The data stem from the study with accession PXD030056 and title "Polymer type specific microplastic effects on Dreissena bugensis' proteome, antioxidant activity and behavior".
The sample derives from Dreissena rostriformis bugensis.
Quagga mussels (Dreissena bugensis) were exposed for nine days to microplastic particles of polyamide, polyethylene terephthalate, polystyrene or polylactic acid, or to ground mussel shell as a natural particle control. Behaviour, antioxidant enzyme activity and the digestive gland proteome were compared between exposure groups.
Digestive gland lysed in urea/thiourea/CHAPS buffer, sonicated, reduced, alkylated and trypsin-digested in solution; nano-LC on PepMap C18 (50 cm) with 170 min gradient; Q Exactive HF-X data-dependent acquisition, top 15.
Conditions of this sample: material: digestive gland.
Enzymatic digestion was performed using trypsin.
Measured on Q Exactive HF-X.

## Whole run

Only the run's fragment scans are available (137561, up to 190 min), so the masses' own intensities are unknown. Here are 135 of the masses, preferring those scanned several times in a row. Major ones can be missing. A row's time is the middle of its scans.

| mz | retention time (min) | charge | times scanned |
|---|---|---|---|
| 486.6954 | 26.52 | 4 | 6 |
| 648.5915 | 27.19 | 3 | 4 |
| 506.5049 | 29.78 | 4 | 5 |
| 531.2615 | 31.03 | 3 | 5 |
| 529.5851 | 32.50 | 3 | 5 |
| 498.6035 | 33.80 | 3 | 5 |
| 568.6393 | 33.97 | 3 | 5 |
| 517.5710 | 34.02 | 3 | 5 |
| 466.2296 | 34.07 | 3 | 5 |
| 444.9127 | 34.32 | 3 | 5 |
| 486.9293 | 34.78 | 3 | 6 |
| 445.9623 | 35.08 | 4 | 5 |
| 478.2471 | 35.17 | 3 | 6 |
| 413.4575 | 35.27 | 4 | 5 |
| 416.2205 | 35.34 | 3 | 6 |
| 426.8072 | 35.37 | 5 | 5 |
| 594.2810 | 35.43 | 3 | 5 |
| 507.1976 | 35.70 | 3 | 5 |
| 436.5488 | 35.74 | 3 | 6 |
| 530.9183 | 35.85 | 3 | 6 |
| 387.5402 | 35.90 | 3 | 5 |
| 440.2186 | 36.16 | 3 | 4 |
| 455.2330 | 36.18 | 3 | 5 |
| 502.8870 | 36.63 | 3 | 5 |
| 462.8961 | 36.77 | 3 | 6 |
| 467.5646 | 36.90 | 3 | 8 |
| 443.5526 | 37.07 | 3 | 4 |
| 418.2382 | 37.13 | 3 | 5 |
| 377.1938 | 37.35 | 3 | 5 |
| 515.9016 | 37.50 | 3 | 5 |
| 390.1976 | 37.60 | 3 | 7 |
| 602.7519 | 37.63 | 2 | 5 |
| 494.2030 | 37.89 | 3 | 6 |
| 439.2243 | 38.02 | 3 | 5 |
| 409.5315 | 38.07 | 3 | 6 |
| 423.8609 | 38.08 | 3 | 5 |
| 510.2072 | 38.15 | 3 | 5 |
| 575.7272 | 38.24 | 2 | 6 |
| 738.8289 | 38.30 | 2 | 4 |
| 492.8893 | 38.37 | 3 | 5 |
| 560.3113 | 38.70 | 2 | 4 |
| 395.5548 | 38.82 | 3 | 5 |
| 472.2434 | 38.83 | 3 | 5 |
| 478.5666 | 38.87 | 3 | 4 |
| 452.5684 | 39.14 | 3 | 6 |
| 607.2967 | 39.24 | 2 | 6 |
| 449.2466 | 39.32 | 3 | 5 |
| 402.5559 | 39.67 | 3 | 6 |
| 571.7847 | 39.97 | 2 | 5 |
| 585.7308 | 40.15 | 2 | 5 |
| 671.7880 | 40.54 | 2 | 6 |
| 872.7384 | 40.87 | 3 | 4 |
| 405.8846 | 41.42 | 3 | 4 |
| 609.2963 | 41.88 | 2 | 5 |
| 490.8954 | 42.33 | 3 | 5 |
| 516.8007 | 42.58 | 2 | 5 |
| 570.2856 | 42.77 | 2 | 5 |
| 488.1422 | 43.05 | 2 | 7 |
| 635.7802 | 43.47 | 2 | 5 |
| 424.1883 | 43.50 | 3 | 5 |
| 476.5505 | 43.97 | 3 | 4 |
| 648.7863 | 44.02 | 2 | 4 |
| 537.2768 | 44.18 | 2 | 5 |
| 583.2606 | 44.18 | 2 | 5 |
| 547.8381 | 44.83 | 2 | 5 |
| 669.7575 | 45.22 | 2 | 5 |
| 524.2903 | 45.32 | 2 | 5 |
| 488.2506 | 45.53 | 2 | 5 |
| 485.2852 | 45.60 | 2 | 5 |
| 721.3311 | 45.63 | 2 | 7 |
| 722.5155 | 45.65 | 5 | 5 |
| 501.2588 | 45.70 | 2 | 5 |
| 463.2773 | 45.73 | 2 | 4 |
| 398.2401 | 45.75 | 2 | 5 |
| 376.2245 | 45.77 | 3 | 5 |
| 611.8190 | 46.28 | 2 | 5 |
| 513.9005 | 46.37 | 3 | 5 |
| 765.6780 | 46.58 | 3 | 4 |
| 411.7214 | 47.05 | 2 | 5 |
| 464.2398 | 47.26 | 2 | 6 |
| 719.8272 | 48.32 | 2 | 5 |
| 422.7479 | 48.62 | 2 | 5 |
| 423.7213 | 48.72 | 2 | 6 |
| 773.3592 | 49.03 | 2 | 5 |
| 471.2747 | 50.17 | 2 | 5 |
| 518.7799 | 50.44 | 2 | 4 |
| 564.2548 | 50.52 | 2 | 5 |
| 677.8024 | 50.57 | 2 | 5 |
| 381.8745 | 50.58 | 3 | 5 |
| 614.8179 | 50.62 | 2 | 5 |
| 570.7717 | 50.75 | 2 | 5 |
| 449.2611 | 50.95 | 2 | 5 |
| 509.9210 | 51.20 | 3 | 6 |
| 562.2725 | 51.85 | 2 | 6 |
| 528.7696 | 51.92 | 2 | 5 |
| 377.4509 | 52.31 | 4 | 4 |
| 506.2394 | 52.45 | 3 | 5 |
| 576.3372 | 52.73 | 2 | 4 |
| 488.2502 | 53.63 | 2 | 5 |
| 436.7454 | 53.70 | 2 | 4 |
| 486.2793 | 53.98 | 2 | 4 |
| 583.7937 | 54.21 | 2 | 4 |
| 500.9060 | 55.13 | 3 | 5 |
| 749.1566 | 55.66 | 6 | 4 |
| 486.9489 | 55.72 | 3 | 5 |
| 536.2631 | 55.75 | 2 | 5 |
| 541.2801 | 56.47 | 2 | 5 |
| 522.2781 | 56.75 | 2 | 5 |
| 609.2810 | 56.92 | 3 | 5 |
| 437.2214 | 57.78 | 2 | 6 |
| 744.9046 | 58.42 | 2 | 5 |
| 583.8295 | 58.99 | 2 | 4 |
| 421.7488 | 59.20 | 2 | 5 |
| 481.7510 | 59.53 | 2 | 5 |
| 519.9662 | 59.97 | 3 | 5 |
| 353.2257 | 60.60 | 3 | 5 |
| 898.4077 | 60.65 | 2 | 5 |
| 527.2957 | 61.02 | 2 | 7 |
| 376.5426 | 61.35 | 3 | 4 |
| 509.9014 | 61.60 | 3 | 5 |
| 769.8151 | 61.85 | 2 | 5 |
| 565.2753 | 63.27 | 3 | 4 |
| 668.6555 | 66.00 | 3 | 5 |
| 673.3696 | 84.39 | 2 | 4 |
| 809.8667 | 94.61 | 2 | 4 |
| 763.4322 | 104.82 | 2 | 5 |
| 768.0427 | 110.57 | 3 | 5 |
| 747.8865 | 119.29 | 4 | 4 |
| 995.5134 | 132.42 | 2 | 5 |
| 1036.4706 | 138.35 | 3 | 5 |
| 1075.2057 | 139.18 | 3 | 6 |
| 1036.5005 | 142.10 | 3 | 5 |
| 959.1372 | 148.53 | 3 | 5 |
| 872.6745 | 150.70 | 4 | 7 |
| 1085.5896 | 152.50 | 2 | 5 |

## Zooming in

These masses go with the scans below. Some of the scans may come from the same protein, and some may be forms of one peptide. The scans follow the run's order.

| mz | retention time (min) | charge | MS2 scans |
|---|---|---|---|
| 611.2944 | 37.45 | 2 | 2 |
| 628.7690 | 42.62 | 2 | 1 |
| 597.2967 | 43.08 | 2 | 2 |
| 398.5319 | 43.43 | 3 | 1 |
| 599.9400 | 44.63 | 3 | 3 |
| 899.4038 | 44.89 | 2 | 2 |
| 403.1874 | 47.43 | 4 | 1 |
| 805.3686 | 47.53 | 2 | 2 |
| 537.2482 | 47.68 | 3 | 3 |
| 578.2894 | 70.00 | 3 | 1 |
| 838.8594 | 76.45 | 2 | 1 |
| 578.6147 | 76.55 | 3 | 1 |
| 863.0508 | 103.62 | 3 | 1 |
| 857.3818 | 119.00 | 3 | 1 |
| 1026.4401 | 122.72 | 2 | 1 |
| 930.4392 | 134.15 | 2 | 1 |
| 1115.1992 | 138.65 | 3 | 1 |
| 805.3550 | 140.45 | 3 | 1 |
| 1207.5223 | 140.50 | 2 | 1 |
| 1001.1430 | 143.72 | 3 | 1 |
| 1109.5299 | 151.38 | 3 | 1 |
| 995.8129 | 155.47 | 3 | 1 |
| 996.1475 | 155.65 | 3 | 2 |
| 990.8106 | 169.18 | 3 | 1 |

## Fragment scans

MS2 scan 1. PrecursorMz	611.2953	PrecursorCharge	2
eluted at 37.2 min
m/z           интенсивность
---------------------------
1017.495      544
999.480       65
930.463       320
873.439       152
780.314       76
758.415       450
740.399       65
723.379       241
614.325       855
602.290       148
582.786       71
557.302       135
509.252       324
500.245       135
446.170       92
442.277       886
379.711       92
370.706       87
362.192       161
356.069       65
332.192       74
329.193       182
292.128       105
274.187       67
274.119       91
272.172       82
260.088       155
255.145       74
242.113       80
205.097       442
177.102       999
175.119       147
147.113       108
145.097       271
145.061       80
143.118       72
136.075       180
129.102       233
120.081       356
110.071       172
Top candidate: no reliable match

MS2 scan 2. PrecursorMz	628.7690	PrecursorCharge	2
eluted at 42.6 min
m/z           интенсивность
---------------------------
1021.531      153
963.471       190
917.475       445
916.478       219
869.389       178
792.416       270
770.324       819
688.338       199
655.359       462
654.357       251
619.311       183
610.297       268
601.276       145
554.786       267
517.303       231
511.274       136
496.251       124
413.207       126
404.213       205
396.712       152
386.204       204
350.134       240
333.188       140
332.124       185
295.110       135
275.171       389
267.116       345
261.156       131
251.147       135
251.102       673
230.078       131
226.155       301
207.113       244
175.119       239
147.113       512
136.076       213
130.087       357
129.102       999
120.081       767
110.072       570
Top candidate: GTDNVC(+57.02)NYASR (confidence 99%)
Ion assignments:
175.119: y(1)
333.188: y(3)
496.251: y(4)
610.297: y(5)
770.324: y(6)
869.389: y(7)
136.076: Y immonium

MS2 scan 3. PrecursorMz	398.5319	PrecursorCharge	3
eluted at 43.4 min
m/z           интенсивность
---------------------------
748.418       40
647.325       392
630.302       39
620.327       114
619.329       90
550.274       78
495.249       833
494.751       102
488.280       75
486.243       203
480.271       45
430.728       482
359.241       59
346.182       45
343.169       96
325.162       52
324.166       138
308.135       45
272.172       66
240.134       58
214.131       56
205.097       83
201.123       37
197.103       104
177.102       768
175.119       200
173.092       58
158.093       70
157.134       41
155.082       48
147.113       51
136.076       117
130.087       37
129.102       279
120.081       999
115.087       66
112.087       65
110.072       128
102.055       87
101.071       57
Top candidate: GFEGRPGFNGR (confidence 99%)
Ion assignments:
175.119: y(1)
346.182: y(3)
550.274: y(5)
647.325: y(6)
324.166: y(6)²⁺
430.728: y(8)²⁺
495.249: y(9)²⁺
205.097: b(2)
158.093: y(1)-NH3
214.131: y(2)-H2O
630.302: y(6)-NH3
486.243: y(9)-H2O²⁺
177.102: a(2)
155.082: int PG
325.162: int EGR-H2O
343.169: int EGR
102.055: E immonium
112.087: R-NH3 immonium
120.081: F immonium

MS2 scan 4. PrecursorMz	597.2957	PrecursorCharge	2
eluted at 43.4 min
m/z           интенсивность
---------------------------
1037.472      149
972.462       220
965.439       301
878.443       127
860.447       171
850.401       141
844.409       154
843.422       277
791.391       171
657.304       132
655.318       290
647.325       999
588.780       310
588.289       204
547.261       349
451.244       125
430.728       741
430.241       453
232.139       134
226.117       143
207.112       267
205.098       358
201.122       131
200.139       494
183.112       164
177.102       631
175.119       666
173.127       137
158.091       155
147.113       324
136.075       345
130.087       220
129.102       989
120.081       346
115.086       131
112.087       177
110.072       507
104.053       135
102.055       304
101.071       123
Same neutral mass as scan 3, in a different charge state and at about the same time. The peaks in common include that scan's b(2), y(1), y(6) and y(8)²⁺.
Top candidate: GFEGRPGFNGR (confidence 99%)
Ion assignments:
175.119: y(1)
232.139: y(2)
647.325: y(6)
860.447: y(8)
430.728: y(8)²⁺
205.098: b(2)
547.261: b(5)
158.091: y(1)-NH3
843.422: y(8)-NH3
972.462: y(9)-NH3
177.102: a(2)
588.289: precursor-H2O²⁺
588.780: precursor-NH3²⁺
102.055: E immonium
112.087: R-NH3 immonium
120.081: F immonium

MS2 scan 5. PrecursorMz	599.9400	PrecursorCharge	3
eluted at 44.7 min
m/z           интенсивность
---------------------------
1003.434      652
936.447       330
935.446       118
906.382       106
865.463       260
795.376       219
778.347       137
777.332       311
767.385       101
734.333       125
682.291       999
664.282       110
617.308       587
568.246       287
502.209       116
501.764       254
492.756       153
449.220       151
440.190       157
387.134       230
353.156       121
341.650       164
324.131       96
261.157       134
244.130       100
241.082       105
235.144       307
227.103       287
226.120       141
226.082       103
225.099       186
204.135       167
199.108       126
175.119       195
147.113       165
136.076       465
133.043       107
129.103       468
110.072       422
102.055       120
Top candidate: HSQSQNLPEC(+71.04)PGGMNK (confidence 70%)
Ion assignments:
147.113: y(1)
261.157: y(2)
449.220: y(4)
777.332: y(7)
906.382: y(8)
1003.434: y(9)
225.099: b(2)
353.156: b(3)
440.190: b(4)
568.246: b(5)
682.291: b(6)
341.650: b(6)²⁺
795.376: b(7)
129.103: y(1)-H2O
244.130: y(2)-NH3
664.282: b(6)-H2O
778.347: b(7)-NH3
767.385: a(7)
199.108: int PE-CO
227.103: int PE
102.055: E immonium
110.072: H immonium

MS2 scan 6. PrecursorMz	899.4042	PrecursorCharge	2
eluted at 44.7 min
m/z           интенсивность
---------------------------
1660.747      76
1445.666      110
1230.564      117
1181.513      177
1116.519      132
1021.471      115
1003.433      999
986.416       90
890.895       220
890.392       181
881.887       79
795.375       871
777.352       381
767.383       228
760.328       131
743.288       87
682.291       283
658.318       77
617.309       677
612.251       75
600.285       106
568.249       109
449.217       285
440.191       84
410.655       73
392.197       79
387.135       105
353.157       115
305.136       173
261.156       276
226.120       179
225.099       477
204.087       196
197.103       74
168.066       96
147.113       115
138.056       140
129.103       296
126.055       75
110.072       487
Top candidate: HSQSQNLPEC(+71.04)PGGMNK (confidence 70%)
Ion assignments:
147.113: y(1)
261.156: y(2)
392.197: y(3)
449.217: y(4)
1003.433: y(9)
1116.519: y(10)
1230.564: y(11)
1445.666: y(13)
1660.747: y(15)
225.099: b(2)
353.157: b(3)
440.191: b(4)
568.249: b(5)
682.291: b(6)
795.375: b(7)
1021.471: b(9)
129.103: y(1)-H2O
986.416: y(9)-NH3
760.328: b(14)-H2O²⁺
197.103: a(2)
767.383: a(7)
890.895: precursor-NH3²⁺
110.072: H immonium

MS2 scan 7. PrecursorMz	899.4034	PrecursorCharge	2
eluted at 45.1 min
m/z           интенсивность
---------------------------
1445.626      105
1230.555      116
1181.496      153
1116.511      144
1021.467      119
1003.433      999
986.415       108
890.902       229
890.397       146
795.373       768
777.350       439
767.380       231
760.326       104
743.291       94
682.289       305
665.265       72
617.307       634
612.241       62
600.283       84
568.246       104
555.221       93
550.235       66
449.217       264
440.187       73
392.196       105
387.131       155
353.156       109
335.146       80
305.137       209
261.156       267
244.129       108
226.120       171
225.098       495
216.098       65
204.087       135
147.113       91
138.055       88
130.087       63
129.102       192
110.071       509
Top candidate: HSQSQNLPEC(+71.04)PGGMNK (confidence 70%)
Ion assignments:
147.113: y(1)
261.156: y(2)
392.196: y(3)
449.217: y(4)
1003.433: y(9)
1116.511: y(10)
1230.555: y(11)
225.098: b(2)
353.156: b(3)
440.187: b(4)
568.246: b(5)
682.289: b(6)
795.373: b(7)
1021.467: b(9)
129.102: y(1)-H2O
130.087: y(1)-NH3
244.129: y(2)-NH3
986.415: y(9)-NH3
335.146: b(3)-H2O
550.235: b(5)-H2O
665.265: b(6)-NH3
767.380: a(7)
890.397: precursor-H2O²⁺
216.098: int SQ
555.221: int PEC(+71.04)PG
612.241: int PEC(+71.04)PGG
110.071: H immonium
890.902: precursor-H2O²⁺ M+1

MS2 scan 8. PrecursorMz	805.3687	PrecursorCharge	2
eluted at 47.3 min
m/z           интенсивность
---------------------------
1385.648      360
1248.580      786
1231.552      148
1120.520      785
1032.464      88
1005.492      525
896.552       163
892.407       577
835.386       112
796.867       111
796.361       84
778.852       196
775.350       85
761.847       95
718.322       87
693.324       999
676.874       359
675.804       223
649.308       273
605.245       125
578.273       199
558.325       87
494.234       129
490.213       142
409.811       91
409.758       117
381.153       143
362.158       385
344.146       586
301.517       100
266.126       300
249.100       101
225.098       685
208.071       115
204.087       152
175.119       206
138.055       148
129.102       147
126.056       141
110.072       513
Top candidate: SHHQDLGWAGSC(+57.02)VR (confidence 99%)
Ion assignments:
175.119: y(1)
578.273: y(5)
649.308: y(6)
835.386: y(7)
892.407: y(8)
1005.492: y(9)
1120.520: y(10)
1248.580: y(11)
1385.648: y(12)
693.324: y(12)²⁺
761.847: y(13)²⁺
225.098: b(2)
362.158: b(3)
490.213: b(4)
605.245: b(5)
718.322: b(6)
775.350: b(7)
1032.464: b(9)
1231.552: y(11)-NH3
344.146: b(3)-H2O
796.361: precursor-H2O²⁺
266.126: int HQ
381.153: int HQD
494.234: int HQDL
110.072: H immonium
796.867: precursor-H2O²⁺ M+1

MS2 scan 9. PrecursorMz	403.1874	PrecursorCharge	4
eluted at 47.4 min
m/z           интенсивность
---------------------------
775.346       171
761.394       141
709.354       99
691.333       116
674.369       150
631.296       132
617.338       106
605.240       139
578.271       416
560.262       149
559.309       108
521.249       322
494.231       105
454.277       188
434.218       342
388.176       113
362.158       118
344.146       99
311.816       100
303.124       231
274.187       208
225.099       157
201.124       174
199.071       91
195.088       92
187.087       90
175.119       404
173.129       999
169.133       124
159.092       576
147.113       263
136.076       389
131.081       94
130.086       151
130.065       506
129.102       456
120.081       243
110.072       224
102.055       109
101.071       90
The same neutral mass as scan 8, at another charge and at about the same time. Recurring here: scan 8's b(2), b(3), b(5), b(7), y(1) and y(5).
Top candidate: SHHQDLGWAGSC(+57.02)VR (confidence 99%)
Ion assignments:
175.119: y(1)
274.187: y(2)
434.218: y(3)
521.249: y(4)
578.271: y(5)
225.099: b(2)
362.158: b(3)
605.240: b(5)
303.124: b(5)²⁺
775.346: b(7)
388.176: b(7)²⁺
560.262: y(5)-H2O
631.296: y(6)-H2O
344.146: b(3)-H2O
101.071: Q immonium
110.072: H immonium
159.092: W immonium

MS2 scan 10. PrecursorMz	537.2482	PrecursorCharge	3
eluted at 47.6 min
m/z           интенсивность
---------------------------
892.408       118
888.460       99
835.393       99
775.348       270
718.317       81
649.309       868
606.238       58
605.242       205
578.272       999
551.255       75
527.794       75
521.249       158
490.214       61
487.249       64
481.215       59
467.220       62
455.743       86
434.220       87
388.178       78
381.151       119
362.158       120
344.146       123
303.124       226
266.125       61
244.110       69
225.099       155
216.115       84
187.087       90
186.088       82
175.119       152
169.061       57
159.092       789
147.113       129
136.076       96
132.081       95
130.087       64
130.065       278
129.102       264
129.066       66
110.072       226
Same neutral mass as scan 8, at another charge and at about the same time. Shared peaks include scan 8's b(5), b(6), b(7), y(1), y(5), y(6), y(7) and y(8).
Top candidate: SHHQDLGWAGSC(+57.02)VR (confidence 99%)
Ion assignments:
175.119: y(1)
434.220: y(3)
521.249: y(4)
578.272: y(5)
649.309: y(6)
835.393: y(7)
892.408: y(8)
225.099: b(2)
362.158: b(3)
490.214: b(4)
605.242: b(5)
303.124: b(5)²⁺
718.317: b(6)
775.348: b(7)
388.178: b(7)²⁺
481.215: b(8)²⁺
344.146: b(3)-H2O
129.066: int AG
266.125: int HQ
381.151: int HQD
110.072: H immonium
159.092: W immonium

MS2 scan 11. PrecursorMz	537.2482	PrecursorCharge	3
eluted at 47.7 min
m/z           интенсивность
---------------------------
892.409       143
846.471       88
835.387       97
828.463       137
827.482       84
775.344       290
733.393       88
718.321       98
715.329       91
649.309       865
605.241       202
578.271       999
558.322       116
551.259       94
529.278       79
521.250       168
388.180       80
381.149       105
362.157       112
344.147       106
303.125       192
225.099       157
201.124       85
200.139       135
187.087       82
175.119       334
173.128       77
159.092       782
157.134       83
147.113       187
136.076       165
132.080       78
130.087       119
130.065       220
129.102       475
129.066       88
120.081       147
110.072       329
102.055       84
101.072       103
Same precursor as scan 10 and at about the same time. The peaks in common include that scan's b(7), b(7)²⁺, y(1), y(4), y(5), y(6), y(7) and y(8).
Top candidate: SHHQDLGWAGSC(+57.02)VR (confidence 99%)
Ion assignments:
175.119: y(1)
521.250: y(4)
578.271: y(5)
649.309: y(6)
835.387: y(7)
892.409: y(8)
225.099: b(2)
362.157: b(3)
605.241: b(5)
303.125: b(5)²⁺
718.321: b(6)
775.344: b(7)
388.180: b(7)²⁺
344.147: b(3)-H2O
129.066: int AG
381.149: int HQD
101.072: Q immonium
110.072: H immonium
159.092: W immonium

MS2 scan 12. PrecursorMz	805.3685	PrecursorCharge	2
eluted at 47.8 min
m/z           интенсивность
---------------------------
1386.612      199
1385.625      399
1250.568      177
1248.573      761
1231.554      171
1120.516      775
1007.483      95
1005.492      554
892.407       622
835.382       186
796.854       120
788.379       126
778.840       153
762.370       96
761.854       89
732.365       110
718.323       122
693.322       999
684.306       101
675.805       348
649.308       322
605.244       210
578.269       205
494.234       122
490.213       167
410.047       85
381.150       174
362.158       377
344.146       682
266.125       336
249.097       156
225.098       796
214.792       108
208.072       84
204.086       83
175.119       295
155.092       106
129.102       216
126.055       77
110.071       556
Same neutral mass as scan 10, in a different charge state and at about the same time. The peaks in common include scan 10's b(4), b(5), b(6), y(1), y(5), y(6), y(7) and y(8).
Top candidate: SHHQDLGWAGSC(+57.02)VR (confidence 99%)
Ion assignments:
175.119: y(1)
578.269: y(5)
649.308: y(6)
835.382: y(7)
892.407: y(8)
1005.492: y(9)
1120.516: y(10)
1248.573: y(11)
1385.625: y(12)
693.322: y(12)²⁺
761.854: y(13)²⁺
225.098: b(2)
362.158: b(3)
490.213: b(4)
605.244: b(5)
718.323: b(6)
1231.554: y(11)-NH3
684.306: y(12)-H2O²⁺
344.146: b(3)-H2O
796.854: precursor-NH3²⁺
266.125: int HQ
381.150: int HQD
494.234: int HQDL
110.071: H immonium

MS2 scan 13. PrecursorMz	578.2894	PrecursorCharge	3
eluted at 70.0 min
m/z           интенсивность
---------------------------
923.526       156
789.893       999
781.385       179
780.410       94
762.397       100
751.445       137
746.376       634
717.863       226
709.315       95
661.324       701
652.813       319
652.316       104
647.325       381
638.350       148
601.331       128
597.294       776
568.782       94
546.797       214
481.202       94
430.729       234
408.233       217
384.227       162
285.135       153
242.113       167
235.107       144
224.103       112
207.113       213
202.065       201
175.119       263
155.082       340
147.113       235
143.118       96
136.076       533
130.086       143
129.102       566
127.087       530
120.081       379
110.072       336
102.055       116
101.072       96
Compared with scan 4, this peptide measures about 539.27 Da heavier. Shared peaks include that scan's y(1), y(6) and y(8)²⁺.
Top candidate: GPSGLQGFEGRPGFNGR (confidence 99%)
Ion assignments:
175.119: y(1)
647.325: y(6)
430.729: y(8)²⁺
568.782: y(10)²⁺
661.324: y(12)²⁺
717.863: y(13)²⁺
746.376: y(14)²⁺
789.893: y(15)²⁺
155.082: b(2)
242.113: b(3)
597.294: b(7)
652.316: y(12)-H2O²⁺
652.813: y(12)-NH3²⁺
781.385: y(15)-NH3²⁺
224.103: b(3)-H2O
127.087: a(2)
101.072: Q immonium
102.055: E immonium
120.081: F immonium

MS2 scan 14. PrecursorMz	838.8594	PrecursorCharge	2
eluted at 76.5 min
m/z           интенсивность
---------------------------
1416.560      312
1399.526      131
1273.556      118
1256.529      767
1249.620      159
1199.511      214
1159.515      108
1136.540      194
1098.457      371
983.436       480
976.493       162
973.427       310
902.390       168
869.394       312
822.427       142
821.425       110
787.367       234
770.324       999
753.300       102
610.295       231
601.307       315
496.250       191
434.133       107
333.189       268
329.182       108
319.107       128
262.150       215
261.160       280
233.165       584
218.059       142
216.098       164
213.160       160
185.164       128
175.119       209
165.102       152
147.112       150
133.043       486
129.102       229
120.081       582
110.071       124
Compared with scan 2, the neutral mass is about 420.18 Da heavier. Shared peaks include scan 2's y(1), y(3), y(4), y(5), y(6) and y(7).
Top candidate: LFC(+57.02)GTDNVC(+57.02)NYASR (confidence 99%)
Ion assignments:
175.119: y(1)
262.150: y(2)
333.189: y(3)
496.250: y(4)
610.295: y(5)
770.324: y(6)
869.394: y(7)
983.436: y(8)
1098.457: y(9)
1199.511: y(10)
1256.529: y(11)
1416.560: y(12)
261.160: b(2)
753.300: y(6)-NH3
1399.526: y(12)-NH3
233.165: a(2)
218.059: int C(+57.02)G
319.107: int C(+57.02)GT
434.133: int C(+57.02)GTD
120.081: F immonium
133.043: C(cam) immonium

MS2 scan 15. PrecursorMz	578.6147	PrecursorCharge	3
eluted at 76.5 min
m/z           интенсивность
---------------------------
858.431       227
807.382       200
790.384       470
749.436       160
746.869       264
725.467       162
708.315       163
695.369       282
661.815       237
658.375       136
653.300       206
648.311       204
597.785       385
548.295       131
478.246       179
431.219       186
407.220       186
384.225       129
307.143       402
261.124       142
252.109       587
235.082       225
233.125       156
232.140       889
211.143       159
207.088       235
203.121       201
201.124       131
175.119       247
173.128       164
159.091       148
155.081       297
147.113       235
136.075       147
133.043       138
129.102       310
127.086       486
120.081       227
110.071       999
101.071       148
Compared with scan 13, this peptide measures about 0.98 Da heavier. Recurring here: that scan's b(2) and y(1). Shifted by that mass, divided by the ion's charge: scan 13's y(6) to 648.311, y(8)²⁺ to 431.219, y(12)²⁺ to 661.815, y(14)²⁺ to 746.869, y(15)²⁺ to 790.384.
Top candidate: GPSGLQGFEGRPGFN(+0.98)GR (confidence 98%)
Ion assignments:
175.119: y(1)
232.140: y(2)
648.311: y(6)
431.219: y(8)²⁺
597.785: y(11)²⁺
661.815: y(12)²⁺
746.869: y(14)²⁺
790.384: y(15)²⁺
155.081: b(2)
653.300: y(12)-NH3²⁺
127.086: a(2)
101.071: Q immonium
120.081: F immonium

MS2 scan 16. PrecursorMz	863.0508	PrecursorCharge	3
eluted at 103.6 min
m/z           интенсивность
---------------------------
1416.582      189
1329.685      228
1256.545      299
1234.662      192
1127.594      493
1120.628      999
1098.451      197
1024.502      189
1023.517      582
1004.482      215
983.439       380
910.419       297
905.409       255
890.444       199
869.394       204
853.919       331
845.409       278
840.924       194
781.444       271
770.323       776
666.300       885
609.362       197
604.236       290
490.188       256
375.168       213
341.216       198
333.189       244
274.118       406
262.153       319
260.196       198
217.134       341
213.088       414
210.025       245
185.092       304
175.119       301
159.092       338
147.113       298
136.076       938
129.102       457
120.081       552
Top candidate: RFNTM(+15.99)PFLFC(+57.02)GTDNVC(+57.02)NYASR selected as M+1 (confidence 99%)
Ion assignments:
175.119: y(1)
262.153: y(2)
333.189: y(3)
770.323: y(6)
869.394: y(7)
983.439: y(8)
1098.451: y(9)
1256.545: y(11)
1416.582: y(12)
666.300: b(5)
910.419: b(7)
1023.517: b(8)
120.081: F immonium
136.076: Y immonium

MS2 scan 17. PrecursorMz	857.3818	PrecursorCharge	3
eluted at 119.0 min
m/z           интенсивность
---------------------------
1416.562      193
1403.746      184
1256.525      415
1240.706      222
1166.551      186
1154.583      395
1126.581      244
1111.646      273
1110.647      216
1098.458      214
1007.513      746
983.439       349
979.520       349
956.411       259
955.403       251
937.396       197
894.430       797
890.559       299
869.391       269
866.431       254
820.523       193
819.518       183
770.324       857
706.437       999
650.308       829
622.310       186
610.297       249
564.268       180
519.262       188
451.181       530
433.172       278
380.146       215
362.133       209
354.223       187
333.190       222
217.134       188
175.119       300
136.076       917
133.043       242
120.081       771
Compared with scan 14, the neutral mass is about 893.42 Da heavier. The peaks in common include scan 14's y(3), y(5), y(6), y(7), y(8), y(9), y(11) and y(12). Moved by the same mass: that scan's b(2) to 1154.583 (b(9) here).
Top candidate: RFNTMPFLFC(+57.02)GTDNVC(+57.02)NYASR (confidence 99%)
Ion assignments:
175.119: y(1)
333.190: y(3)
610.297: y(5)
770.324: y(6)
869.391: y(7)
983.439: y(8)
1098.458: y(9)
1256.525: y(11)
1416.562: y(12)
519.262: b(4)
650.308: b(5)
894.430: b(7)
1007.513: b(8)
1154.583: b(9)
622.310: a(5)
866.431: a(7)
979.520: a(8)
1126.581: a(9)
120.081: F immonium
133.043: C(cam) immonium
136.076: Y immonium

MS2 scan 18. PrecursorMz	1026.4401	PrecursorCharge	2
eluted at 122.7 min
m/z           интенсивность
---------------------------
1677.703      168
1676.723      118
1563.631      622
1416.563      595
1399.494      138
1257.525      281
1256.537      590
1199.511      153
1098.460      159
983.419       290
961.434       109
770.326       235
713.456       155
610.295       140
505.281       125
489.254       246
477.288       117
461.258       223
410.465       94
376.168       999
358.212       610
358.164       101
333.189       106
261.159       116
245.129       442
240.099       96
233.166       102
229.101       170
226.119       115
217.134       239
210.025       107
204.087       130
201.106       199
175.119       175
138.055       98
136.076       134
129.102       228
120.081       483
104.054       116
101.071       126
Against scan 14, the neutral mass is about 375.16 Da heavier. Shared peaks include that scan's y(1), y(3), y(5), y(6), y(9), y(10), y(11) and y(12).
Top candidate: MPFLFC(+57.02)GTDNVC(+57.02)NYASR (confidence 99%)
Ion assignments:
175.119: y(1)
333.189: y(3)
610.295: y(5)
770.326: y(6)
1098.460: y(9)
1199.511: y(10)
1256.537: y(11)
1416.563: y(12)
1563.631: y(13)
1676.723: y(14)
229.101: b(2)
376.168: b(3)
489.254: b(4)
201.106: a(2)
461.258: a(4)
217.134: int PF-CO
233.166: int FL-CO
245.129: int PF
261.159: int FL
358.212: int PFL
505.281: int PFLF
104.054: M immonium
120.081: F immonium
136.076: Y immonium

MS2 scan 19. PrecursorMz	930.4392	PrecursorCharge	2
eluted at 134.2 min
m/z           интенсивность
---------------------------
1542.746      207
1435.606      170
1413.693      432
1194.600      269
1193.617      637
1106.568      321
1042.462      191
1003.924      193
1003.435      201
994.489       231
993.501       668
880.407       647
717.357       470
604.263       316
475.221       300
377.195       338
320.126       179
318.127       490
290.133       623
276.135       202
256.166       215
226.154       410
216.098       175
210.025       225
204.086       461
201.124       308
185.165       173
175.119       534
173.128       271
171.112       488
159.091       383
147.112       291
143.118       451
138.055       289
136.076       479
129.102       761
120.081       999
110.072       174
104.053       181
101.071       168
Top candidate: MWEGYSLLYIEGNER (confidence 99%)
Ion assignments:
175.119: y(1)
475.221: y(4)
604.263: y(5)
717.357: y(6)
880.407: y(7)
993.501: y(8)
1106.568: y(9)
1193.617: y(10)
1413.693: y(12)
1542.746: y(13)
318.127: b(2)
290.133: a(2)
173.128: int SL-CO
201.124: int SL
104.053: M immonium
136.076: Y immonium
159.091: W immonium

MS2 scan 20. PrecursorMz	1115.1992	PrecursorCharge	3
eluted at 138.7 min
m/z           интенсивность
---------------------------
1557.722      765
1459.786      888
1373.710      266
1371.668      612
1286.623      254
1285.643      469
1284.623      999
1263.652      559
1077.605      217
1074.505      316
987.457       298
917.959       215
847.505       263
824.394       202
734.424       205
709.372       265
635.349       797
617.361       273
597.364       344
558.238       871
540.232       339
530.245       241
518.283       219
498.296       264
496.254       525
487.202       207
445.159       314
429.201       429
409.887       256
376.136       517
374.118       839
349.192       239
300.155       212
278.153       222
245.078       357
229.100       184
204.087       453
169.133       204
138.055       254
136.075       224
Top candidate: NDKSYWLSTNAPMPM(+15.99)MPVGETEIVPYISR selected as M+1 (confidence 45%); NDKSYWLSTNAPMPMM(+15.99)PVGETEIVPYISR selected as M+1 (confidence 35%); NDKSYWLSTNAPMP(+15.99)MMPVGETEIVPYISR selected as M+1 (confidence 5%)
The fragments leave the site open.
Ion assignments, taking the likeliest candidate:
635.349: y(5)
734.424: y(6)
847.505: y(7)
1077.605: y(9)
1263.652: y(11)
1459.786: y(13)
917.959: y(16)²⁺
376.136: int MPM(+15.99)
136.075: Y immonium

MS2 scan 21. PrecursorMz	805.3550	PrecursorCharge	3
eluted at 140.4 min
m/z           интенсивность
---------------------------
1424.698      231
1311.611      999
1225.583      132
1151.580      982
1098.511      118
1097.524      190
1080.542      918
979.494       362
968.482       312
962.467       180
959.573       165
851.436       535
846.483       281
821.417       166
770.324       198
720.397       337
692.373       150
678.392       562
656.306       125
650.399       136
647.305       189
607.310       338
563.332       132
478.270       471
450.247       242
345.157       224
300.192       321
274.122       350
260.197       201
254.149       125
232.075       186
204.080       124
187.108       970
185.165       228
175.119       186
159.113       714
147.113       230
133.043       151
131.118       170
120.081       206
Top candidate: FNTMPFLFC(+57.02)GTDNVC(+57.02)NYASR (confidence 60%)
Ion assignments:
175.119: y(1)
770.324: y(6)
345.157: b(3)-H2O
120.081: F immonium
133.043: C(cam) immonium

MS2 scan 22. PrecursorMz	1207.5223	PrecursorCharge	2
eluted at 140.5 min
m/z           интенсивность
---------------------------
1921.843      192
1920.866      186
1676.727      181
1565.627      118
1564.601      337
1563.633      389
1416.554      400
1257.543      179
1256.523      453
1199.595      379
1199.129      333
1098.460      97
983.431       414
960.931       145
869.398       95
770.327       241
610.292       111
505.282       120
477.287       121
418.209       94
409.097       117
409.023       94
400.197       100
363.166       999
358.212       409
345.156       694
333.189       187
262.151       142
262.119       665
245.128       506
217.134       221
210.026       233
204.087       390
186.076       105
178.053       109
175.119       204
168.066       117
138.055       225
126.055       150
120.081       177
Compared with scan 17, this peptide measures about 156.09 Da lighter. Shared peaks include that scan's y(3), y(5), y(6), y(7), y(8), y(9), y(11) and y(12). Shifted by that mass: that scan's b(4) to 363.166 (b(3) here).
Top candidate: FNTMPFLFC(+57.02)GTDNVC(+57.02)NYASR (confidence 99%)
Ion assignments:
175.119: y(1)
262.151: y(2)
333.189: y(3)
610.292: y(5)
770.327: y(6)
869.398: y(7)
983.431: y(8)
1098.460: y(9)
1256.523: y(11)
1416.554: y(12)
1563.633: y(13)
1676.727: y(14)
1920.866: y(16)
960.931: y(16)²⁺
262.119: b(2)
363.166: b(3)
245.128: y(2)-NH3
345.156: b(3)-H2O
358.212: int PFL
505.282: int PFLF
120.081: F immonium

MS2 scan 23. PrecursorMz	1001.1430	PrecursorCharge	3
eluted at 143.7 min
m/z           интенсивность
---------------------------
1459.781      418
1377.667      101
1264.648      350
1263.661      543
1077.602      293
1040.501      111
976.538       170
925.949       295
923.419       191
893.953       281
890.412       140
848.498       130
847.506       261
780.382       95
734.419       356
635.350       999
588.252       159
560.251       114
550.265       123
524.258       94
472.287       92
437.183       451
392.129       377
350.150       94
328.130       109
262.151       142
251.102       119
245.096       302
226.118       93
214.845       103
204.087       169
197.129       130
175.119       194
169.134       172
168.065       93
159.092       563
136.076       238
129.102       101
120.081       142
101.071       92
Top candidate: SYWLSTNAPMPM(+15.99)M(+15.99)PVGETEIVPYISR (confidence 85%); SYWLSTNAPM(+15.99)PMM(+15.99)PVGETEIVPYISR (confidence 5%); SYWLSTNAPM(+15.99)PM(+15.99)MPVGETEIVPYISR (confidence 5%)
The fragments leave the site open.
Ion assignments, taking the likeliest candidate:
175.119: y(1)
262.151: y(2)
635.350: y(5)
734.419: y(6)
847.506: y(7)
976.538: y(8)
1077.602: y(9)
1263.661: y(11)
1459.781: y(13)
925.949: y(16)²⁺
251.102: b(2)
437.183: b(3)
550.265: b(4)
923.419: b(8)
893.953: y(16)-CH4SO²⁺
169.134: int PV-CO
197.129: int PV
245.096: int PM(+15.99)
350.150: int YW
392.129: int PM(+15.99)M(+15.99)
588.252: int PM(+15.99)M(+15.99)PV
136.076: Y immonium
159.092: W immonium

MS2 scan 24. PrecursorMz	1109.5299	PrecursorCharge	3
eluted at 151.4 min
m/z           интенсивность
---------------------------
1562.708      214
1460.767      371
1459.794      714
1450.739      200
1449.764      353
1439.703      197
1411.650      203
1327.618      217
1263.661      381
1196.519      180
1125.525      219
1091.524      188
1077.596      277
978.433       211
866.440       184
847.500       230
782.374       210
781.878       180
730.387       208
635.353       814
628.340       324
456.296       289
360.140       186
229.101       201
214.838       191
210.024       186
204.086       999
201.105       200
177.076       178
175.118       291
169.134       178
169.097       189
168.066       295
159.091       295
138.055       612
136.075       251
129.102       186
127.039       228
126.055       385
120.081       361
Compared with scan 23, this peptide measures about 325.16 Da heavier. Shared peaks include that scan's y(1), y(5), y(7), y(9), y(11) and y(13).
Top candidate: NDKSYWLSTNAPMPMMPVGETEIVPYISR (confidence 60%)
Ion assignments:
175.118: y(1)
635.353: y(5)
847.500: y(7)
1077.596: y(9)
1263.661: y(11)
1459.794: y(13)
730.387: y(13)²⁺
1125.525: b(20)²⁺
360.140: int MPM
136.075: Y immonium
159.091: W immonium

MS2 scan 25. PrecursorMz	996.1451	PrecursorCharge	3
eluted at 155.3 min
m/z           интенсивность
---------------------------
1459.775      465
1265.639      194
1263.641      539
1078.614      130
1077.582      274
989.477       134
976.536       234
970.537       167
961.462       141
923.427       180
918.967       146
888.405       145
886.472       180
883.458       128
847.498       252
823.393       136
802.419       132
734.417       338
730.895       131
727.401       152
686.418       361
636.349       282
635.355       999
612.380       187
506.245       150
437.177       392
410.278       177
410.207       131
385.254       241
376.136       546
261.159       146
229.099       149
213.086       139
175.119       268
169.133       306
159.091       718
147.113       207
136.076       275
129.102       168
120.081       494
Top candidate: SYWLSTNAPM(+15.99)PMMPVGETEIVPYISR selected as M+1 (confidence 30%); SYWLSTNAPMPM(+15.99)MPVGETEIVPYISR selected as M+1 (confidence 30%); SYWLSTNAPMPMM(+15.99)PVGETEIVPYISR selected as M+1 (confidence 25%)
The fragments leave the site open.
Ion assignments, taking the likeliest candidate:
175.119: y(1)
635.355: y(5)
734.417: y(6)
847.498: y(7)
976.536: y(8)
1077.582: y(9)
1263.641: y(11)
1459.775: y(13)
437.177: b(3)
923.427: b(8)
229.099: int PM
376.136: int M(+15.99)PM
136.076: Y immonium
159.091: W immonium

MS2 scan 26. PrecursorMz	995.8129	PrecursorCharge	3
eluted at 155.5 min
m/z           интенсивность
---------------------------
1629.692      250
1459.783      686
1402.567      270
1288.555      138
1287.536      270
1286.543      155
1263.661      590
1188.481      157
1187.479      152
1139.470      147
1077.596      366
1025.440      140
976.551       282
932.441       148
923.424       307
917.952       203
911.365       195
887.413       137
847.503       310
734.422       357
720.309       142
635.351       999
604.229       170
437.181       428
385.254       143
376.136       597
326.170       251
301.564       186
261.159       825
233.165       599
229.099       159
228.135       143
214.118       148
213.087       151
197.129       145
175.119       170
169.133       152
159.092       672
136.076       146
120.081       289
Top candidate: SYWLSTNAPMPMM(+15.99)PVGETEIVPYISR (confidence 45%); SYWLSTNAPMPM(+15.99)MPVGETEIVPYISR (confidence 40%)
The fragments leave the site open.
Ion assignments, taking the likeliest candidate:
175.119: y(1)
635.351: y(5)
734.422: y(6)
847.503: y(7)
976.551: y(8)
1077.596: y(9)
1263.661: y(11)
1459.783: y(13)
917.952: y(16)²⁺
437.181: b(3)
923.424: b(8)
169.133: int PV-CO
197.129: int PV
229.099: int PM
376.136: int PMM(+15.99)
604.229: int PMPMM(+15.99)
136.076: Y immonium
159.092: W immonium

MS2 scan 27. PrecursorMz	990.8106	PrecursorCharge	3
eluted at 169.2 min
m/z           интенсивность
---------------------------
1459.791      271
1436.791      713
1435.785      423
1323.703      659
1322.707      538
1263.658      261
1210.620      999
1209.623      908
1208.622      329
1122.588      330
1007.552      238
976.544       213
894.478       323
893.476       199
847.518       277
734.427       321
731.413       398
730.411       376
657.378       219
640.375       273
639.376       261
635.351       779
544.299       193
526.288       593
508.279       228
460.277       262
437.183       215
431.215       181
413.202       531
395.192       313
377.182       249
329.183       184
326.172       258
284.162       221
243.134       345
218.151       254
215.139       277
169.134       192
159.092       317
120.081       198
Top candidate: SYWLSTNAPMPMMPVGETEIVPYISR selected as M+1 (confidence 65%); SYWLSTN(+0.98)APMPMMPVGETEIVPYISR (confidence 25%)
A deamidated peptide is hard to tell from a heavier isotope of the unmodified one.
Ion assignments, taking the likeliest candidate:
635.351: y(5)
734.427: y(6)
847.518: y(7)
976.544: y(8)
1263.658: y(11)
1459.791: y(13)
437.183: b(3)
159.092: W immonium

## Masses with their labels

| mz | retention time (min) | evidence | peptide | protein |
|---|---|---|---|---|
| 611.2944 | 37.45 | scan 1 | unknown | - |
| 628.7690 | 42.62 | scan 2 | GTDNVC(+57.02)NYASR | Collagen IV NC1 domain-containing protein (A0A9D4G366) |
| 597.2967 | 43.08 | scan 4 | GFEGRPGFNGR | Collagen IV NC1 domain-containing protein (A0A9D4G366) |
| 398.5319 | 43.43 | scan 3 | GFEGRPGFNGR | Collagen IV NC1 domain-containing protein (A0A9D4G366) |
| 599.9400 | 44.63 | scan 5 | HSQSQNLPEC(+71.04)PGGMNK (uncertain) | Collagen IV NC1 domain-containing protein (A0A9D4G366), if the peptide is right |
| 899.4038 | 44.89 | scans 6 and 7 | HSQSQNLPEC(+71.04)PGGMNK (uncertain) | Collagen IV NC1 domain-containing protein (A0A9D4G366), if the peptide is right |
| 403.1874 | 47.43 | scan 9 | SHHQDLGWAGSC(+57.02)VR | Collagen IV NC1 domain-containing protein (A0A9D4G366) |
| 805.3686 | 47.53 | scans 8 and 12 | SHHQDLGWAGSC(+57.02)VR | Collagen IV NC1 domain-containing protein (A0A9D4G366) |
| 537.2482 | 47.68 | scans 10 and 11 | SHHQDLGWAGSC(+57.02)VR | Collagen IV NC1 domain-containing protein (A0A9D4G366) |
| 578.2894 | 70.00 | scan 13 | GPSGLQGFEGRPGFNGR | Collagen IV NC1 domain-containing protein (A0A9D4G366) |
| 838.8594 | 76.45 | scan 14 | LFC(+57.02)GTDNVC(+57.02)NYASR | Collagen IV NC1 domain-containing protein (A0A9D4G366) |
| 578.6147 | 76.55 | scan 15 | GPSGLQGFEGRPGFN(+0.98)GR | Collagen IV NC1 domain-containing protein (A0A9D4G366) |
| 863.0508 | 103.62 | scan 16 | RFNTM(+15.99)PFLFC(+57.02)GTDNVC(+57.02)NYASR selected as M+1 | Collagen IV NC1 domain-containing protein (A0A9D4G366) |
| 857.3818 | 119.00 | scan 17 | RFNTMPFLFC(+57.02)GTDNVC(+57.02)NYASR | Collagen IV NC1 domain-containing protein (A0A9D4G366) |
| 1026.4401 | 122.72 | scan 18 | MPFLFC(+57.02)GTDNVC(+57.02)NYASR | Collagen IV NC1 domain-containing protein (A0A9D4G366) |
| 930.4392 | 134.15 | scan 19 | MWEGYSLLYIEGNER | Collagen IV NC1 domain-containing protein (A0A9D4G366) |
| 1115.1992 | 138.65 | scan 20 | NDKSYWLSTNAPMPM(+15.99)MPVGETEIVPYISR selected as M+1 (only a guess) | Collagen IV NC1 domain-containing protein (A0A9D4G366), if the peptide is right |
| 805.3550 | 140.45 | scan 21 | FNTMPFLFC(+57.02)GTDNVC(+57.02)NYASR (uncertain) | Collagen IV NC1 domain-containing protein (A0A9D4G366), if the peptide is right |
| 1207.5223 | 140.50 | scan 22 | FNTMPFLFC(+57.02)GTDNVC(+57.02)NYASR | Collagen IV NC1 domain-containing protein (A0A9D4G366) |
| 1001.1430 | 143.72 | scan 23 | SYWLSTNAPMPM(+15.99)M(+15.99)PVGETEIVPYISR (site uncertain) | Collagen IV NC1 domain-containing protein (A0A9D4G366) |
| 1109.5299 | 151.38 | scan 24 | NDKSYWLSTNAPMPMMPVGETEIVPYISR (uncertain) | Collagen IV NC1 domain-containing protein (A0A9D4G366), if the peptide is right |
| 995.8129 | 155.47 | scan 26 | SYWLSTNAPMPMM(+15.99)PVGETEIVPYISR (site uncertain) | Collagen IV NC1 domain-containing protein (A0A9D4G366) |
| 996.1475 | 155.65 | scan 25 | SYWLSTNAPM(+15.99)PMMPVGETEIVPYISR selected as M+1 (only a guess) | Collagen IV NC1 domain-containing protein (A0A9D4G366), if the peptide is right |
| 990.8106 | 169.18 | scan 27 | SYWLSTNAPMPMMPVGETEIVPYISR selected as M+1 (uncertain) | Collagen IV NC1 domain-containing protein (A0A9D4G366) |

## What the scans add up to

- Scans 2, 3, 4, 8, 9, 10, 11, 12, 13, 14, 15, 16, 17, 18, 19, 22, 23, 26 and 27: 10 peptides of Collagen IV NC1 domain-containing protein (DPMN_136098, A0A9D4G366, Dreissena polymorpha). These scans cover residues 254-270, 1303-1352 and 1356-1381 of its 1524 residues. Scans 5, 6, 7, 20, 21, 24 and 25 may belong here too.